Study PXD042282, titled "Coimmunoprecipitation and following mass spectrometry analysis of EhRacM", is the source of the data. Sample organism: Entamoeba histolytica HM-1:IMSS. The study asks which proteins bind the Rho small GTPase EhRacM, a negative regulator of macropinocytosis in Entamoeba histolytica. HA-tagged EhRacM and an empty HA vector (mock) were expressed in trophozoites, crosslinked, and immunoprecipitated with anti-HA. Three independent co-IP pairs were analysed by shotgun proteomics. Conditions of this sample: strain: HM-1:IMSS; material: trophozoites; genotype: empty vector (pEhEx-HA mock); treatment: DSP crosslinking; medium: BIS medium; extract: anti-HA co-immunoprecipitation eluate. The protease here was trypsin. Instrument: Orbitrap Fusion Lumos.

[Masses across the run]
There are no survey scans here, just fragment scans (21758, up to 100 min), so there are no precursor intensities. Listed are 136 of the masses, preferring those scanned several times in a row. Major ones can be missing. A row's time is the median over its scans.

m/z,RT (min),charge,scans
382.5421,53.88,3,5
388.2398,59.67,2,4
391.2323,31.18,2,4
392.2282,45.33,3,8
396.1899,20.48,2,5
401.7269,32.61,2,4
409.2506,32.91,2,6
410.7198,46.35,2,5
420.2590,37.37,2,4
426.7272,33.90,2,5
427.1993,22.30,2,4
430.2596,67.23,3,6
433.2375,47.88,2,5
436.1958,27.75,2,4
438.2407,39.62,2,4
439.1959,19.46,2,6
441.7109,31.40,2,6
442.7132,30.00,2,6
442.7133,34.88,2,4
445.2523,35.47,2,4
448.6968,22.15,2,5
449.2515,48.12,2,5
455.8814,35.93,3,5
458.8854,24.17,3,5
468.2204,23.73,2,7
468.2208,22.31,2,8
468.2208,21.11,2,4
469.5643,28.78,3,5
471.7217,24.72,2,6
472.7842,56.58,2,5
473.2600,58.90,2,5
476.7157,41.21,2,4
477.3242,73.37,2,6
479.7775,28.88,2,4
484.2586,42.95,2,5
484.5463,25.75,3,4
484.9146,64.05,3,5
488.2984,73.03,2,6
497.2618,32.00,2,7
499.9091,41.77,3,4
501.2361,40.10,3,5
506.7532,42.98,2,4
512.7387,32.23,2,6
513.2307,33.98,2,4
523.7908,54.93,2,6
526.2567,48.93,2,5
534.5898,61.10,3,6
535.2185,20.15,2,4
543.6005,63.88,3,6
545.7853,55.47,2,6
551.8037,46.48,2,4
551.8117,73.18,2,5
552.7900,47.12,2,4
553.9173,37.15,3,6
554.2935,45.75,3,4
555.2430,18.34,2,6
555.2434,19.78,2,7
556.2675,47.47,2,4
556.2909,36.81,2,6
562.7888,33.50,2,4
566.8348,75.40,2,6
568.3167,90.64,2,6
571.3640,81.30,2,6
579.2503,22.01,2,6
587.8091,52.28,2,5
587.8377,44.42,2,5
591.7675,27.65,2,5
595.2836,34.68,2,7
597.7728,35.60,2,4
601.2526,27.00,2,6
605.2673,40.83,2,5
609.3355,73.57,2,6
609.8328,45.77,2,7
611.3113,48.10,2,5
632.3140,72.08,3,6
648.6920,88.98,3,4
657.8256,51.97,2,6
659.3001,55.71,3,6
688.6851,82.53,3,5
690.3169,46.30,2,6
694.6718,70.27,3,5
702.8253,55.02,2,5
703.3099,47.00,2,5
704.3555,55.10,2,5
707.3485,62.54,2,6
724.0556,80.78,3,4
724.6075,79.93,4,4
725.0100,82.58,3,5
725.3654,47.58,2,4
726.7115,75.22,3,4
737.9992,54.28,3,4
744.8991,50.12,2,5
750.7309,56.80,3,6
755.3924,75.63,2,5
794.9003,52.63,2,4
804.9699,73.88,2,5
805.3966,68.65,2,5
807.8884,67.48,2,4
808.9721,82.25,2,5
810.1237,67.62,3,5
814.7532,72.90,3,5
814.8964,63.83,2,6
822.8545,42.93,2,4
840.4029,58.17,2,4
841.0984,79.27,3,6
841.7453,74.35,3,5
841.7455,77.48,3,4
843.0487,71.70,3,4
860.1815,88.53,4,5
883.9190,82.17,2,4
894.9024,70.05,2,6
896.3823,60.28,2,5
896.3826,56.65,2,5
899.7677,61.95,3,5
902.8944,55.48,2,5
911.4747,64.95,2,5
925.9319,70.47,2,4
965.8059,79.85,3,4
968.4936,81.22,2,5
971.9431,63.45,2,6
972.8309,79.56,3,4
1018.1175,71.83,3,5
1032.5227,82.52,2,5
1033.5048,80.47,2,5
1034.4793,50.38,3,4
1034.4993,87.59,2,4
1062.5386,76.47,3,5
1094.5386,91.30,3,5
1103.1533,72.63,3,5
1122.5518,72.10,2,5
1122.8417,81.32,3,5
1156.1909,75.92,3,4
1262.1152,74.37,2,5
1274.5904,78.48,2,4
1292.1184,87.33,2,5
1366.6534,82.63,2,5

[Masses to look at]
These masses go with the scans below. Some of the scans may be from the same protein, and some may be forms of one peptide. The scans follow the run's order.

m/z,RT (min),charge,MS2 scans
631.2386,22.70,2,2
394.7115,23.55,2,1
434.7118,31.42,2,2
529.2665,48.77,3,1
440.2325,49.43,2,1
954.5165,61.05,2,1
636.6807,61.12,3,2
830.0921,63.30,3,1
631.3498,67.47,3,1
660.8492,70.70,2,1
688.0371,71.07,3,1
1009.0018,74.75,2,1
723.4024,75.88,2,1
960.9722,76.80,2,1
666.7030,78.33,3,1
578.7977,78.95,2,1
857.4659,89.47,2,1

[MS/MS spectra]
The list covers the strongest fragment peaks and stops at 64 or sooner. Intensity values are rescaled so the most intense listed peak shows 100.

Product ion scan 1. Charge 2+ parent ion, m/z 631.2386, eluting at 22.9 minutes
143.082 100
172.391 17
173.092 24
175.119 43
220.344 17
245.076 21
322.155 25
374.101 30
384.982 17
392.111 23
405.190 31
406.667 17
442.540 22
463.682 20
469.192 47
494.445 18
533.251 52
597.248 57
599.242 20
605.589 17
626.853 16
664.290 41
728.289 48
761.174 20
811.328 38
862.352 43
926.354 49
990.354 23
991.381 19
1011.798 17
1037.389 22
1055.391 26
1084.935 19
Rank 1: unknown

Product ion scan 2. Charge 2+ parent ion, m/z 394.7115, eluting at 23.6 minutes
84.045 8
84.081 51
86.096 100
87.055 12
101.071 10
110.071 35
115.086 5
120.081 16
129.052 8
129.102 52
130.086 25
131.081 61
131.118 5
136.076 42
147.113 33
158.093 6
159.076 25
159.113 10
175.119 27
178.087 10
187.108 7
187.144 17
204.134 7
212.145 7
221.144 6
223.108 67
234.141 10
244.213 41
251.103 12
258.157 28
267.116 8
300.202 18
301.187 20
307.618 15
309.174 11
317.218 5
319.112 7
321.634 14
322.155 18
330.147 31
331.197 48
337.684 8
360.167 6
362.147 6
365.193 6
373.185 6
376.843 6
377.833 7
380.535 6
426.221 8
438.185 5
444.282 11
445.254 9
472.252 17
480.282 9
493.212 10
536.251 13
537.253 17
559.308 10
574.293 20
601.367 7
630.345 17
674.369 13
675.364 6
Rank 1: SAADIPSK
Probability: 99%
Protein: Galactose-inhibitable lectin 35 kDa subunit, putative (EHI_183400, B1N419)
Peak assignments: 147.113 = y_1+; 331.197 = y_3+; 444.282 = y_4+; 559.308 = y_5+; 630.345 = y_6+; 159.076 = b_2+; 129.102 = y_1-H2O+; 130.086 = y_1-NH3+; 131.081 = a_2+; 84.081 = imm. K-NH3; 86.096 = imm. L/I

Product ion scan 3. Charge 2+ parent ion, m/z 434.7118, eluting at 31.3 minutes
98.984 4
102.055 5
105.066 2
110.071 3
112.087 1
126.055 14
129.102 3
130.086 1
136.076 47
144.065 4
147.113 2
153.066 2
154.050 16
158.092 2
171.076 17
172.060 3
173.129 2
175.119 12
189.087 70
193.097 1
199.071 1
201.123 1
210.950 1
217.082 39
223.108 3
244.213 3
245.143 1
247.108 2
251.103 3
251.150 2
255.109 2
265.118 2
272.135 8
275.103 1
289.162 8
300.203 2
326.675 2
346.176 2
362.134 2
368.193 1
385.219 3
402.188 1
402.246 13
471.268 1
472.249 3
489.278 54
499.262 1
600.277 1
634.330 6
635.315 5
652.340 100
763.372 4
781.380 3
Rank 1: SEYSLNR
Probability: 99%
Protein: V-type proton ATPase 16 kDa proteolipid subunit c (VMA3, Q24810)
Peak assignments: 175.119 = y_1+; 289.162 = y_2+; 402.246 = y_3+; 489.278 = y_4+; 245.143 = y_4++; 652.340 = y_5+; 326.675 = y_5++; 781.380 = y_6+; 217.082 = b_2+; 158.092 = y_1-NH3+; 272.135 = y_2-NH3+; 385.219 = y_3-NH3+; 471.268 = y_4-H2O+; 472.249 = y_4-NH3+; 634.330 = y_5-H2O+; 635.315 = y_5-NH3+; 763.372 = y_6-H2O+; 199.071 = b_2-H2O+; 362.134 = b_3-H2O+; 189.087 = a_2+; 173.129 = int(SL-CO); 201.123 = int(SL); 223.108 = int(YS-CO); 251.103 = int(YS); 102.055 = imm. E; 112.087 = imm. R-NH3; 136.076 = imm. Y

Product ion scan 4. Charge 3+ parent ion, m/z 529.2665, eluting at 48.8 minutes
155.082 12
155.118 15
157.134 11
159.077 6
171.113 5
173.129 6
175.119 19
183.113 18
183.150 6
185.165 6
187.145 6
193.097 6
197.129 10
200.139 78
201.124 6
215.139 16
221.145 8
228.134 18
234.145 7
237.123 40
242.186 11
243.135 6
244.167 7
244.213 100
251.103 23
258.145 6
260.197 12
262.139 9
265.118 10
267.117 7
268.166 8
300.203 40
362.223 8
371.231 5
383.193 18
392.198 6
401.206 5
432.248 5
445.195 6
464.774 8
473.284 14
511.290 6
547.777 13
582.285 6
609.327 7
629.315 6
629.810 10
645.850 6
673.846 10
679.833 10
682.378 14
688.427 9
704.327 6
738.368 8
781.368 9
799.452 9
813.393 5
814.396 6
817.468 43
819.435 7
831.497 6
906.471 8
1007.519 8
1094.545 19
Rank 1: NITYSTSHSFTSLK
Probability: 99%
Protein: Mitochondrial carrier protein (EHI_172170, C4MAE5)
Peak assignments: 260.197 = y_2+; 682.378 = y_6+; 819.435 = y_7+; 906.471 = y_8+; 1007.519 = y_9+; 1094.545 = y_10+; 547.777 = y_10++; 629.315 = y_11++; 679.833 = y_12++; 228.134 = b_2+; 242.186 = y_2-H2O+; 200.139 = a_2+

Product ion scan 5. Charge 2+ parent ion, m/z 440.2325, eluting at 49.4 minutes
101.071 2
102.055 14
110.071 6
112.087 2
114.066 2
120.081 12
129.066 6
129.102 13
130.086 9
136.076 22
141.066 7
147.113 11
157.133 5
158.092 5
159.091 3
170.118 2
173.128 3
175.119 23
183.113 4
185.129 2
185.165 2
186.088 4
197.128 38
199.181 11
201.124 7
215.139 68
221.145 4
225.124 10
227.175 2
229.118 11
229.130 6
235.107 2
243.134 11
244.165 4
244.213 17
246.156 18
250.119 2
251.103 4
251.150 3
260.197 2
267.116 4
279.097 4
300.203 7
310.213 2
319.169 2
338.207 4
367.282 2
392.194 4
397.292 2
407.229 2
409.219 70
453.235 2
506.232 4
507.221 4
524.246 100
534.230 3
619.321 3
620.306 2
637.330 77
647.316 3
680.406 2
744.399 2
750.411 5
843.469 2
Rank 1: ELLDYAR
Probability: 98%
Protein: Signal recognition particle subunit SRP68 (EHI_146790, C4MB34)
Peak assignments: 175.119 = y_1+; 246.156 = y_2+; 409.219 = y_3+; 524.246 = y_4+; 637.330 = y_5+; 319.169 = y_5++; 750.411 = y_6+; 243.134 = b_2+; 158.092 = y_1-NH3+; 229.130 = y_2-NH3+; 392.194 = y_3-NH3+; 506.232 = y_4-H2O+; 507.221 = y_4-NH3+; 619.321 = y_5-H2O+; 620.306 = y_5-NH3+; 225.124 = b_2-H2O+; 338.207 = b_3-H2O+; 453.235 = b_4-H2O+; 102.055 = a_1+; 215.139 = a_2+; 199.181 = int(LL-CO); 201.124 = int(LD-CO); 227.175 = int(LL); 229.118 = int(LD); 235.107 = int(YA); 251.103 = int(DY-CO); 279.097 = int(DY); 112.087 = imm. R-NH3; 136.076 = imm. Y

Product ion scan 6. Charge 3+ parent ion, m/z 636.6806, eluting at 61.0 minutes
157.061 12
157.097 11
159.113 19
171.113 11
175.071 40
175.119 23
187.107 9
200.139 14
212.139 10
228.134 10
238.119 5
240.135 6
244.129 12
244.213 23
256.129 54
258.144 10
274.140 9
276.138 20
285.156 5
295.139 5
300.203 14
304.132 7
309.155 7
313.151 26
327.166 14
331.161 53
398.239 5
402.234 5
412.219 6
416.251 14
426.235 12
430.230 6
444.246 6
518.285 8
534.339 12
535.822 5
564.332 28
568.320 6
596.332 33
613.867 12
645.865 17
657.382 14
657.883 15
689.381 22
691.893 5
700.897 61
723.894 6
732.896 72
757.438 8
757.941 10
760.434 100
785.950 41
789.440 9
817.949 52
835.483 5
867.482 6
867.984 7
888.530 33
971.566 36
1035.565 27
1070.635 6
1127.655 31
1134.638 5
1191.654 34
Rank 1: SSVGISSVGVM(ox)KPEFIVR
Probability: 99%
Protein: V-type proton ATPase 16 kDa proteolipid subunit c (VMA3, Q24810)
Peak assignments: 175.119 = y_1+; 534.339 = y_4+; 760.434 = y_6+; 888.530 = y_7+; 1035.565 = y_8+; 518.285 = y_8++; 1134.638 = y_9+; 1191.654 = y_10+; 596.332 = y_10++; 645.865 = y_11++; 689.381 = y_12++; 732.896 = y_13++; 789.440 = y_14++; 817.949 = y_15++; 867.482 = y_16++; 175.071 = b_2+; 274.140 = b_3+; 331.161 = b_4+; 444.246 = b_5+; 971.566 = y_8-CH4SO+; 1070.635 = y_9-CH4SO+; 1127.655 = y_10-CH4SO+; 564.332 = y_10-CH4SO++; 613.867 = y_11-CH4SO++; 657.382 = y_12-CH4SO++; 700.897 = y_13-CH4SO++; 723.894 = y_13-H2O++; 757.438 = y_14-CH4SO++; 785.950 = y_15-CH4SO++; 835.483 = y_16-CH4SO++; 157.061 = b_2-H2O+; 256.129 = b_3-H2O+; 313.151 = b_4-H2O+; 426.235 = b_5-H2O+; 416.251 = a_5+; 157.097 = int(VG); 159.113 = int(SV-CO); 171.113 = int(GI); 187.107 = int(SV); 240.135 = int(GIS-H2O); 244.129 = int(SVG); 258.144 = int(GIS); 276.138 = int(M(ox)K); 304.132 = int(GVM(ox)); 657.883 = y_12-CH4SO++ iso1; 757.941 = y_14-CH4SO++ iso1; 867.984 = y_16++ iso1

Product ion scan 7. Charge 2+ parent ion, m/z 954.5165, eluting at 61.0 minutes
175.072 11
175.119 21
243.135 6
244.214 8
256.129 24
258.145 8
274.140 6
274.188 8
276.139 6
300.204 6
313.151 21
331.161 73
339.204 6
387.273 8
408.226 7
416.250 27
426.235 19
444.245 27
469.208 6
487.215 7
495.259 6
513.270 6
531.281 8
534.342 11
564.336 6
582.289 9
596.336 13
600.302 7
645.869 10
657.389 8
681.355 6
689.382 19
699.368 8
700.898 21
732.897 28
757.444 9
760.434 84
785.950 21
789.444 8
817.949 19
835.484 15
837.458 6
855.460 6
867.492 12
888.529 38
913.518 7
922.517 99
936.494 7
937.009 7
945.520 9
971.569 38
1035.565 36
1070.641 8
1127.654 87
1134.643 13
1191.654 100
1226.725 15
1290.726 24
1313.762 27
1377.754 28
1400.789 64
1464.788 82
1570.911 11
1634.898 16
The same neutral mass as scan 6, in a different charge state and at about the same time. Recurring here: scan 6's y_10+, y_10++, y_11++, y_12++, y_13++, y_14++, y_15++ and y_16++.
Rank 1: SSVGISSVGVM(ox)KPEFIVR
Probability: 99%
Protein: V-type proton ATPase 16 kDa proteolipid subunit c (VMA3, Q24810)
Peak assignments: 175.119 = y_1+; 274.188 = y_2+; 387.273 = y_3+; 534.342 = y_4+; 760.434 = y_6+; 888.529 = y_7+; 1035.565 = y_8+; 1134.643 = y_9+; 1191.654 = y_10+; 596.336 = y_10++; 1290.726 = y_11+; 645.869 = y_11++; 1377.754 = y_12+; 689.382 = y_12++; 1464.788 = y_13+; 732.897 = y_13++; 789.444 = y_14++; 1634.898 = y_15+; 817.949 = y_15++; 867.492 = y_16++; 175.072 = b_2+; 274.140 = b_3+; 331.161 = b_4+; 444.245 = b_5+; 531.281 = b_6+; 971.569 = y_8-CH4SO+; 1070.641 = y_9-CH4SO+; 1127.654 = y_10-CH4SO+; 564.336 = y_10-CH4SO++; 1226.725 = y_11-CH4SO+; 1313.762 = y_12-CH4SO+; 1400.789 = y_13-CH4SO+; 700.898 = y_13-CH4SO++; 757.444 = y_14-CH4SO++; 785.950 = y_15-CH4SO++; 835.484 = y_16-CH4SO++; 256.129 = b_3-H2O+; 313.151 = b_4-H2O+; 426.235 = b_5-H2O+; 513.270 = b_6-H2O+; 600.302 = b_7-H2O+; 699.368 = b_8-H2O+; 855.460 = b_10-H2O+; 416.250 = a_5+; 922.517 = p-CH4SO++; 945.520 = p-H2O++; 258.145 = int(GIS); 276.139 = int(M(ox)K)

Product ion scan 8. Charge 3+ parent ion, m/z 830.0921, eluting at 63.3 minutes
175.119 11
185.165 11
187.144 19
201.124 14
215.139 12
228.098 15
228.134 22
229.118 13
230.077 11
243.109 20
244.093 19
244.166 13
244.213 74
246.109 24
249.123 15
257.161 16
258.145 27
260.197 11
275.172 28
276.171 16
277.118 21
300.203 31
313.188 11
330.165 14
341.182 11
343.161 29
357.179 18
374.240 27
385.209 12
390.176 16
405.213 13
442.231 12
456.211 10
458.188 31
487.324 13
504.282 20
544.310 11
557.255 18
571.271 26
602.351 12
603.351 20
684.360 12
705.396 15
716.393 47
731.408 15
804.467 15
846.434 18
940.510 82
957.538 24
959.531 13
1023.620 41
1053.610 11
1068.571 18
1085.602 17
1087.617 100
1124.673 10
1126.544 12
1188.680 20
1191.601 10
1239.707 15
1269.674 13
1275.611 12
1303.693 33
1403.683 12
Rank 1: FKEVVQDLNDSQQQINDIVQK
Probability: 99%
Protein: Uncharacterized protein (EHI_008020, C4LYD8)
Peak assignments: 275.172 = y_2+; 374.240 = y_3+; 487.324 = y_4+; 244.166 = y_4++; 602.351 = y_5+; 716.393 = y_6+; 957.538 = y_8+; 1085.602 = y_9+; 276.171 = b_2+; 405.213 = b_3+; 504.282 = b_4+; 603.351 = b_5+; 731.408 = b_6+; 846.434 = b_7+; 1403.683 = b_12+; 257.161 = y_2-H2O+; 258.145 = y_2-NH3+; 940.510 = y_8-NH3+; 1068.571 = y_9-NH3+; 343.161 = int(VQD); 357.179 = int(QDL); 442.231 = int(VVQD); 458.188 = int(DLND)

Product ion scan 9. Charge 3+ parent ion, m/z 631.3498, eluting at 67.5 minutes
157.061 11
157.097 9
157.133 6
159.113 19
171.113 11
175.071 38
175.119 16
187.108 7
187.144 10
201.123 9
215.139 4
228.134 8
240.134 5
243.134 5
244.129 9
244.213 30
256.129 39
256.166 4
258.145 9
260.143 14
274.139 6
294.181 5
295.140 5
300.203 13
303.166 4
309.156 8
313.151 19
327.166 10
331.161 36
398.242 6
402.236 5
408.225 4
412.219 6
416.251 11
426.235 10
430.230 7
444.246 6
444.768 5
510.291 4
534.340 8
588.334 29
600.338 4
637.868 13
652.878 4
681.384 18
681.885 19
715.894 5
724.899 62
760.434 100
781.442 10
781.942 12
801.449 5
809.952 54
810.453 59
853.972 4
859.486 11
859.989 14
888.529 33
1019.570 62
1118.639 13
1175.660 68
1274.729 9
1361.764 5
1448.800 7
Against scan 7, this peptide measures about 15.99 Da lighter. Shared peaks include scan 7's b_2+, b_3+, b_4+, b_5+, y_1+, y_4+, y_6+ and y_7+. Moved by the same mass, divided by the ion's charge: scan 7's y_8+ to 1019.570, y_9+ to 1118.639, y_10+ to 1175.660, y_10++ to 588.334, y_11+ to 1274.729.
Rank 1: SSVGISSVGVMKPEFIVR
Probability: 99%
Protein: V-type proton ATPase 16 kDa proteolipid subunit c (VMA3, Q24810)
Peak assignments: 175.119 = y_1+; 534.340 = y_4+; 760.434 = y_6+; 888.529 = y_7+; 444.768 = y_7++; 1019.570 = y_8+; 510.291 = y_8++; 1118.639 = y_9+; 1175.660 = y_10+; 588.334 = y_10++; 1274.729 = y_11+; 637.868 = y_11++; 1361.764 = y_12+; 681.384 = y_12++; 1448.800 = y_13+; 724.899 = y_13++; 781.442 = y_14++; 809.952 = y_15++; 859.486 = y_16++; 175.071 = b_2+; 274.139 = b_3+; 331.161 = b_4+; 444.246 = b_5+; 715.894 = y_13-H2O++; 157.061 = b_2-H2O+; 256.129 = b_3-H2O+; 313.151 = b_4-H2O+; 426.235 = b_5-H2O+; 303.166 = a_4+; 416.251 = a_5+; 157.097 = int(VG); 159.113 = int(SV-CO); 171.113 = int(GI); 187.108 = int(SV); 201.123 = int(IS); 240.134 = int(GIS-H2O); 244.129 = int(SVG); 256.166 = int(VGV); 258.145 = int(GIS); 260.143 = int(MK); 681.885 = y_12++ iso1; 781.942 = y_14++ iso1; 810.453 = y_15++ iso1; 859.989 = y_16++ iso1

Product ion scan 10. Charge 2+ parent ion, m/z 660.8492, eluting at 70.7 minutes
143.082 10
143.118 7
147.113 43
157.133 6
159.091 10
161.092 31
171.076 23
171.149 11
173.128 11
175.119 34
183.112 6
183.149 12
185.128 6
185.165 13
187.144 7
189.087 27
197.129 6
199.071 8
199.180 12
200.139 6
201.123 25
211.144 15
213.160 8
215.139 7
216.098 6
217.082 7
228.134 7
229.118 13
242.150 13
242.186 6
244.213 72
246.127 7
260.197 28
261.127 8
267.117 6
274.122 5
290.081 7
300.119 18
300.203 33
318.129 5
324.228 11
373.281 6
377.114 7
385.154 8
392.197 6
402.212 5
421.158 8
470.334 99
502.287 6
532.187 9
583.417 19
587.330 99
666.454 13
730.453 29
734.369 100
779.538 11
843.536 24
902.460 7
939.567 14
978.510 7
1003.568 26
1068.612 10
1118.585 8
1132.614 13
Rank 1: TSEC(cam)LM(ox)IPLLK
Probability: 99%
Protein: Signal recognition particle subunit SRP68 (EHI_146790, C4MB34)
Peak assignments: 147.113 = y_1+; 260.197 = y_2+; 373.281 = y_3+; 470.334 = y_4+; 583.417 = y_5+; 730.453 = y_6+; 843.536 = y_7+; 1003.568 = y_8+; 502.287 = y_8++; 1132.614 = y_9+; 189.087 = b_2+; 318.129 = b_3+; 242.186 = y_2-H2O+; 666.454 = y_6-CH4SO+; 779.538 = y_7-CH4SO+; 939.567 = y_8-CH4SO+; 1068.612 = y_9-CH4SO+; 171.076 = b_2-H2O+; 300.119 = b_3-H2O+; 161.092 = a_2+; 324.228 = int(IPL); 377.114 = int(SEC(cam)); 421.158 = int(C(cam)LM(ox))

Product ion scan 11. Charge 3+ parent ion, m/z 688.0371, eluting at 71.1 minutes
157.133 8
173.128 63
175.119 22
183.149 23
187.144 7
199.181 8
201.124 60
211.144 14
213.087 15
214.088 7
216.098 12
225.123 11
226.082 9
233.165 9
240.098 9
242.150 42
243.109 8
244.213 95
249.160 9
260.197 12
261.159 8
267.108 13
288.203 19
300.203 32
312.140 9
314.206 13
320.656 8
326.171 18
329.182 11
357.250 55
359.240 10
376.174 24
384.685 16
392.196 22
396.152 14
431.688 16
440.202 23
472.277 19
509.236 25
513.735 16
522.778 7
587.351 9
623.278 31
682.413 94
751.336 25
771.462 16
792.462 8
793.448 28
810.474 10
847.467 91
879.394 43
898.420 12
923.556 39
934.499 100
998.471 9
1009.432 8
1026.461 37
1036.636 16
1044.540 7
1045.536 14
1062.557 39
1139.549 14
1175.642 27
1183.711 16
Rank 1: HEELNQQFILQPIDPIK
Probability: 99%
Protein: Ricin B lectin domain-containing protein (EHI_138510, C4M3J3)
Peak assignments: 260.197 = y_2+; 357.250 = y_3+; 472.277 = y_4+; 682.413 = y_6+; 810.474 = y_7+; 923.556 = y_8+; 1036.636 = y_9+; 1183.711 = y_10+; 267.108 = b_2+; 396.152 = b_3+; 509.236 = b_4+; 623.278 = b_5+; 312.140 = b_5++; 751.336 = b_6+; 376.174 = b_6++; 879.394 = b_7+; 440.202 = b_7++; 1026.461 = b_8+; 513.735 = b_8++; 1139.549 = b_9+; 792.462 = y_7-H2O+; 793.448 = y_7-NH3+; 431.688 = b_7-NH3++; 1009.432 = b_8-NH3+; 998.471 = a_8+; 326.171 = int(PID)

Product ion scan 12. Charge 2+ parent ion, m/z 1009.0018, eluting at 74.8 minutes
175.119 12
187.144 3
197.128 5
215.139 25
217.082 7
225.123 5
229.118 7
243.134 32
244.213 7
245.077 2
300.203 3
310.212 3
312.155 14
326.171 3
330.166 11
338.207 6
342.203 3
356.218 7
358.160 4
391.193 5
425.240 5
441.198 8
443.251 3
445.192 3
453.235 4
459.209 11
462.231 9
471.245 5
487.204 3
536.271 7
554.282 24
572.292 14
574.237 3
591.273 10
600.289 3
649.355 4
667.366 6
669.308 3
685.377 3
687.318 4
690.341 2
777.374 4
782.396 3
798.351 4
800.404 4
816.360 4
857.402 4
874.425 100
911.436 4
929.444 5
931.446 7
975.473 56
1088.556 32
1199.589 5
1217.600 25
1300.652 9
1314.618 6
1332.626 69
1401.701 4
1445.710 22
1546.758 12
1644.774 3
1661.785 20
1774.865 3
Rank 1: ELIDTIDELTPSVEASER
Probability: 99%
Protein: Signal recognition particle subunit SRP68 (EHI_146790, C4MB34)
Peak assignments: 175.119 = y_1+; 391.193 = y_3+; 462.231 = y_4+; 591.273 = y_5+; 690.341 = y_6+; 777.374 = y_7+; 874.425 = y_8+; 975.473 = y_9+; 1088.556 = y_10+; 1217.600 = y_11+; 1332.626 = y_12+; 1445.710 = y_13+; 1546.758 = y_14+; 1661.785 = y_15+; 1774.865 = y_16+; 243.134 = b_2+; 356.218 = b_3+; 471.245 = b_4+; 572.292 = b_5+; 685.377 = b_6+; 800.404 = b_7+; 929.444 = b_8+; 857.402 = y_8-NH3+; 536.271 = y_10-NH3++; 1199.589 = y_11-H2O+; 1314.618 = y_12-H2O+; 225.123 = b_2-H2O+; 338.207 = b_3-H2O+; 453.235 = b_4-H2O+; 554.282 = b_5-H2O+; 667.366 = b_6-H2O+; 782.396 = b_7-H2O+; 911.436 = b_8-H2O+; 215.139 = a_2+; 443.251 = a_4+; 217.082 = int(DT); 229.118 = int(ID); 245.077 = int(DE); 312.155 = int(IDT-H2O); 330.166 = int(IDT); 342.203 = int(LID); 358.160 = int(IDE); 445.192 = int(DTID); 459.209 = int(TIDE)

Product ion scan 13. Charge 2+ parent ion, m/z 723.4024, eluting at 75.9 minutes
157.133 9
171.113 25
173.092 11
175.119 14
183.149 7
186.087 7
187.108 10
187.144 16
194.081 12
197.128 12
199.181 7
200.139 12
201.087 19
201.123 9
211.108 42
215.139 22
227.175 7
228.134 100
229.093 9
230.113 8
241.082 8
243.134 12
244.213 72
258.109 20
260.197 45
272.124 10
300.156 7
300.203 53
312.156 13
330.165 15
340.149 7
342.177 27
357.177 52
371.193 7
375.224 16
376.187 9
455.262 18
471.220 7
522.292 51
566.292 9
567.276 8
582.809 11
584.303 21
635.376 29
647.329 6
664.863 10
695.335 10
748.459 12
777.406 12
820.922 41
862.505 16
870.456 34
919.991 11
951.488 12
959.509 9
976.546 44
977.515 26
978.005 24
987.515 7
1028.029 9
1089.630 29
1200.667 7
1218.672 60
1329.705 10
Rank 1: VQEINNLIFDIK
Probability: 99%
Protein: Ricin B lectin domain-containing protein (EHI_138510, C4M3J3)
Peak assignments: 260.197 = y_2+; 375.224 = y_3+; 522.292 = y_4+; 635.376 = y_5+; 748.459 = y_6+; 862.505 = y_7+; 976.546 = y_8+; 1089.630 = y_9+; 1218.672 = y_10+; 228.134 = b_2+; 357.177 = b_3+; 584.303 = b_5+; 1200.667 = y_10-H2O+; 1329.705 = y_11-NH3+; 664.863 = y_11-H2O++; 211.108 = b_2-NH3+; 340.149 = b_3-NH3+; 566.292 = b_5-H2O+; 567.276 = b_5-NH3+; 200.139 = a_2+; 199.181 = int(LI-CO); 215.139 = int(EI-CO); 227.175 = int(LI); 229.093 = int(NN); 230.113 = int(QE-CO); 243.134 = int(EI); 258.109 = int(QE); 342.177 = int(INN); 371.193 = int(QEI); 376.187 = int(IFD); 455.262 = int(INNL); 471.220 = int(EINN)

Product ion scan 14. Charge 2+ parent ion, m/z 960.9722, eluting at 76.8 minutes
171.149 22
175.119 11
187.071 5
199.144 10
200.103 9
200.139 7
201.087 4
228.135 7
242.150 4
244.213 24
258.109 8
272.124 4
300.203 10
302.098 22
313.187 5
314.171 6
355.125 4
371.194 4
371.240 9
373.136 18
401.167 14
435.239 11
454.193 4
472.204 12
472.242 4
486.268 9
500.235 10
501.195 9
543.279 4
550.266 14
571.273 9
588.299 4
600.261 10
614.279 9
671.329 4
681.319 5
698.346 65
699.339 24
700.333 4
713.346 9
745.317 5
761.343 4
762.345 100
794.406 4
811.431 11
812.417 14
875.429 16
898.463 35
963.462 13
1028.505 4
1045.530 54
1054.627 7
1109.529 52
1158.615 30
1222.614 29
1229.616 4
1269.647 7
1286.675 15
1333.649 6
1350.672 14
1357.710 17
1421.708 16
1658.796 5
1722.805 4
Rank 1: VVDGEAQLFSIPDDLM(ox)R
Probability: 99%
Protein: Signal recognition particle subunit SRP68 (EHI_146790, C4MB34)
Peak assignments: 175.119 = y_1+; 435.239 = y_3+; 550.266 = y_4+; 762.345 = y_6+; 875.429 = y_7+; 1109.529 = y_9+; 1222.614 = y_10+; 1350.672 = y_11+; 1421.708 = y_12+; 1722.805 = y_15+; 199.144 = b_2+; 314.171 = b_3+; 371.194 = b_4+; 500.235 = b_5+; 571.273 = b_6+; 812.417 = b_8+; 371.240 = y_3-CH4SO+; 486.268 = y_4-CH4SO+; 698.346 = y_6-CH4SO+; 745.317 = y_6-NH3+; 811.431 = y_7-CH4SO+; 898.463 = y_8-CH4SO+; 1045.530 = y_9-CH4SO+; 1158.615 = y_10-CH4SO+; 1286.675 = y_11-CH4SO+; 1333.649 = y_11-NH3+; 1357.710 = y_12-CH4SO+; 1658.796 = y_15-CH4SO+; 681.319 = b_7-H2O+; 794.406 = b_8-H2O+; 1028.505 = b_10-H2O+; 171.149 = a_2+; 472.242 = a_5+; 543.279 = a_6+; 187.071 = int(GE); 200.103 = int(AQ); 201.087 = int(EA); 242.150 = int(QL); 258.109 = int(GEA); 272.124 = int(VDG); 302.098 = int(DGE); 313.187 = int(AQL); 373.136 = int(DGEA); 401.167 = int(VDGE)

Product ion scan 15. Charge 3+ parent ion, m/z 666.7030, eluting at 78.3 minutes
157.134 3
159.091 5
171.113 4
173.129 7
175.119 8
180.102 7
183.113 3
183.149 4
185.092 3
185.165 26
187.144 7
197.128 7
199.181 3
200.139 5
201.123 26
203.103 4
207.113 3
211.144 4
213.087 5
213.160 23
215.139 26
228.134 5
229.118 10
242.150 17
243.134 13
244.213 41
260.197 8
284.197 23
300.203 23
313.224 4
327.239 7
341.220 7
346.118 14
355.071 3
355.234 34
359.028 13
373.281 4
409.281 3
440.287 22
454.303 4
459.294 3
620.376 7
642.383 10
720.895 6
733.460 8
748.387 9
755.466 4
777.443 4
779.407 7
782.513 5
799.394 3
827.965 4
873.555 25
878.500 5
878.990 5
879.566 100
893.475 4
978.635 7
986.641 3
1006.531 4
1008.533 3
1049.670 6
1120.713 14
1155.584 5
Rank 1: LETTLTC(cam)THQLVVELLK
Probability: 90%
Protein: Signal recognition particle subunit SRP68 (EHI_146790, C4MB34)
Peak assignments: 260.197 = y_2+; 373.281 = y_3+; 187.144 = y_3++; 720.895 = y_12++; 777.443 = y_13++; 827.965 = y_14++; 243.134 = b_2+; 215.139 = a_2+

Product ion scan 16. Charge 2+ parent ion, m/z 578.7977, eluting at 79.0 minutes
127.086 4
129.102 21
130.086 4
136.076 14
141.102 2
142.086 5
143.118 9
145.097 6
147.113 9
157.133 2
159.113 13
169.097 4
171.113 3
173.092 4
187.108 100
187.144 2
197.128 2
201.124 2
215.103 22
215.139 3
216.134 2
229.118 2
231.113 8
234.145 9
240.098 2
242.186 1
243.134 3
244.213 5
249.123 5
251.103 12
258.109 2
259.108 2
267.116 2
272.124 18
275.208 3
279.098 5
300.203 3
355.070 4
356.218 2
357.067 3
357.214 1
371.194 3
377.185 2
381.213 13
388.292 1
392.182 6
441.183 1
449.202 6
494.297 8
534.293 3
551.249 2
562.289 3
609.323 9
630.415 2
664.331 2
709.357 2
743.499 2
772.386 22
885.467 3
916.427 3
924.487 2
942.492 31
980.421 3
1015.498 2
Rank 1: DVGLYDLFSK
Probability: 99%
Protein: Surface antigen ariel1, putative (EHI_080200, B1N4C2)
Peak assignments: 147.113 = y_1+; 234.145 = y_2+; 381.213 = y_3+; 494.297 = y_4+; 609.323 = y_5+; 772.386 = y_6+; 885.467 = y_7+; 942.492 = y_8+; 215.103 = b_2+; 272.124 = b_3+; 129.102 = y_1-H2O+; 130.086 = y_1-NH3+; 216.134 = y_2-H2O+; 924.487 = y_8-H2O+; 187.108 = a_2+; 143.118 = int(GL-CO); 171.113 = int(GL); 201.124 = int(DL-CO); 229.118 = int(DL); 251.103 = int(YD-CO); 279.098 = int(YD); 392.182 = int(LYD); 449.202 = int(GLYD); 136.076 = imm. Y

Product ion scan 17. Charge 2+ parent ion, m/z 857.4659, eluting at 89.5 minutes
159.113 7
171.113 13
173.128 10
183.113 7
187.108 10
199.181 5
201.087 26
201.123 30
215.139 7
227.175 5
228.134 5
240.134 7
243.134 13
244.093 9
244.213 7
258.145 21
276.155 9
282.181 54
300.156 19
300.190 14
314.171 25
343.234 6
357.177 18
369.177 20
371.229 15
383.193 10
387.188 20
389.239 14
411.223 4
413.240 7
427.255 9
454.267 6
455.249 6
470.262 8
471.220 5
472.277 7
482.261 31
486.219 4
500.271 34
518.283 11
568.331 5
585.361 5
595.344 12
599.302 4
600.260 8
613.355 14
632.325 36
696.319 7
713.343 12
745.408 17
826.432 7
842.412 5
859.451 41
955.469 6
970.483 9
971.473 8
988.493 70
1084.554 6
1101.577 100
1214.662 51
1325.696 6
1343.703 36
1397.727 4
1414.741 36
Rank 1: LSVAEIIENINELEK
Probability: 99%
Protein: Signal recognition particle subunit SRP68 (EHI_146790, C4MB34)
Peak assignments: 276.155 = y_2+; 389.239 = y_3+; 518.283 = y_4+; 632.325 = y_5+; 745.408 = y_6+; 859.451 = y_7+; 988.493 = y_8+; 1101.577 = y_9+; 1214.662 = y_10+; 1343.703 = y_11+; 1414.741 = y_12+; 201.123 = b_2+; 300.190 = b_3+; 371.229 = b_4+; 500.271 = b_5+; 613.355 = b_6+; 1325.696 = b_12+; 258.145 = y_2-H2O+; 970.483 = y_8-H2O+; 971.473 = y_8-NH3+; 1084.554 = y_9-NH3+; 1397.727 = y_12-NH3+; 183.113 = b_2-H2O+; 282.181 = b_3-H2O+; 482.261 = b_5-H2O+; 595.344 = b_6-H2O+; 173.128 = a_2+; 343.234 = a_4+; 472.277 = a_5+; 585.361 = a_6+; 159.113 = int(SV-CO); 171.113 = int(VA); 187.108 = int(SV); 199.181 = int(II-CO); 201.087 = int(AE); 215.139 = int(EI-CO); 227.175 = int(II); 228.134 = int(NI); 243.134 = int(EI); 244.093 = int(EN); 300.156 = int(VAE); 314.171 = int(AEI); 357.177 = int(IEN); 387.188 = int(SVAE); 413.240 = int(VAEI); 427.255 = int(AEII); 470.262 = int(IIEN); 471.220 = int(ENIN); 486.219 = int(NELE)

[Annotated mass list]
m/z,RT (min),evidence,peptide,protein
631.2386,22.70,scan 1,unknown,-
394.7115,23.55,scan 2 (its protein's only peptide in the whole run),SAADIPSK,"Galactose-inhibitable lectin 35 kDa subunit, putative (B1N419) (rests on one peptide)"
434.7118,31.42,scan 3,SEYSLNR,VMA3
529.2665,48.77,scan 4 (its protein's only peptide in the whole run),NITYSTSHSFTSLK,Mitochondrial carrier protein (C4MAE5) (rests on one peptide)
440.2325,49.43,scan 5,ELLDYAR,Signal recognition particle subunit SRP68 (C4MB34)
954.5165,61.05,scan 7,SSVGISSVGVM(ox)KPEFIVR,VMA3
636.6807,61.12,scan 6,SSVGISSVGVM(ox)KPEFIVR,VMA3
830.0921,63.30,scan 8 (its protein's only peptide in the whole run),FKEVVQDLNDSQQQINDIVQK,Uncharacterized protein (C4LYD8) (rests on one peptide)
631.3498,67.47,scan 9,SSVGISSVGVMKPEFIVR,VMA3
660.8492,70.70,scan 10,TSEC(cam)LM(ox)IPLLK,Signal recognition particle subunit SRP68 (C4MB34)
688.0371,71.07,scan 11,HEELNQQFILQPIDPIK,Ricin B lectin domain-containing protein (C4M3J3)
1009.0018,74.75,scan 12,ELIDTIDELTPSVEASER,Signal recognition particle subunit SRP68 (C4MB34)
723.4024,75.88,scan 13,VQEINNLIFDIK,Ricin B lectin domain-containing protein (C4M3J3)
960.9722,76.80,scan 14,VVDGEAQLFSIPDDLM(ox)R,Signal recognition particle subunit SRP68 (C4MB34)
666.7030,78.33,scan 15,LETTLTC(cam)THQLVVELLK,Signal recognition particle subunit SRP68 (C4MB34)
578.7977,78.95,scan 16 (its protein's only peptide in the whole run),DVGLYDLFSK,"Surface antigen ariel1, putative (B1N4C2) (rests on one peptide)"
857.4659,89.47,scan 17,LSVAEIIENINELEK,Signal recognition particle subunit SRP68 (C4MB34)

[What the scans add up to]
- Scans 3, 6, 7 and 9: 2 peptides of V-type proton ATPase 16 kDa proteolipid subunit c (VMA3, Q24810). These scans cover residues 44-61 and 90-96 of its 177 residues.
- Scans 5, 10, 12, 14, 15 and 17: 6 peptides of Signal recognition particle subunit SRP68 (EHI_146790, C4MB34). These scans cover residues 80-90, 226-242, 287-293, 299-313, 386-403 and 406-422 of its 457 residues.
- Scans 11 and 13: 2 peptides of Ricin B lectin domain-containing protein (EHI_138510, C4M3J3). These scans cover residues 13-24 and 233-249 of its 279 residues.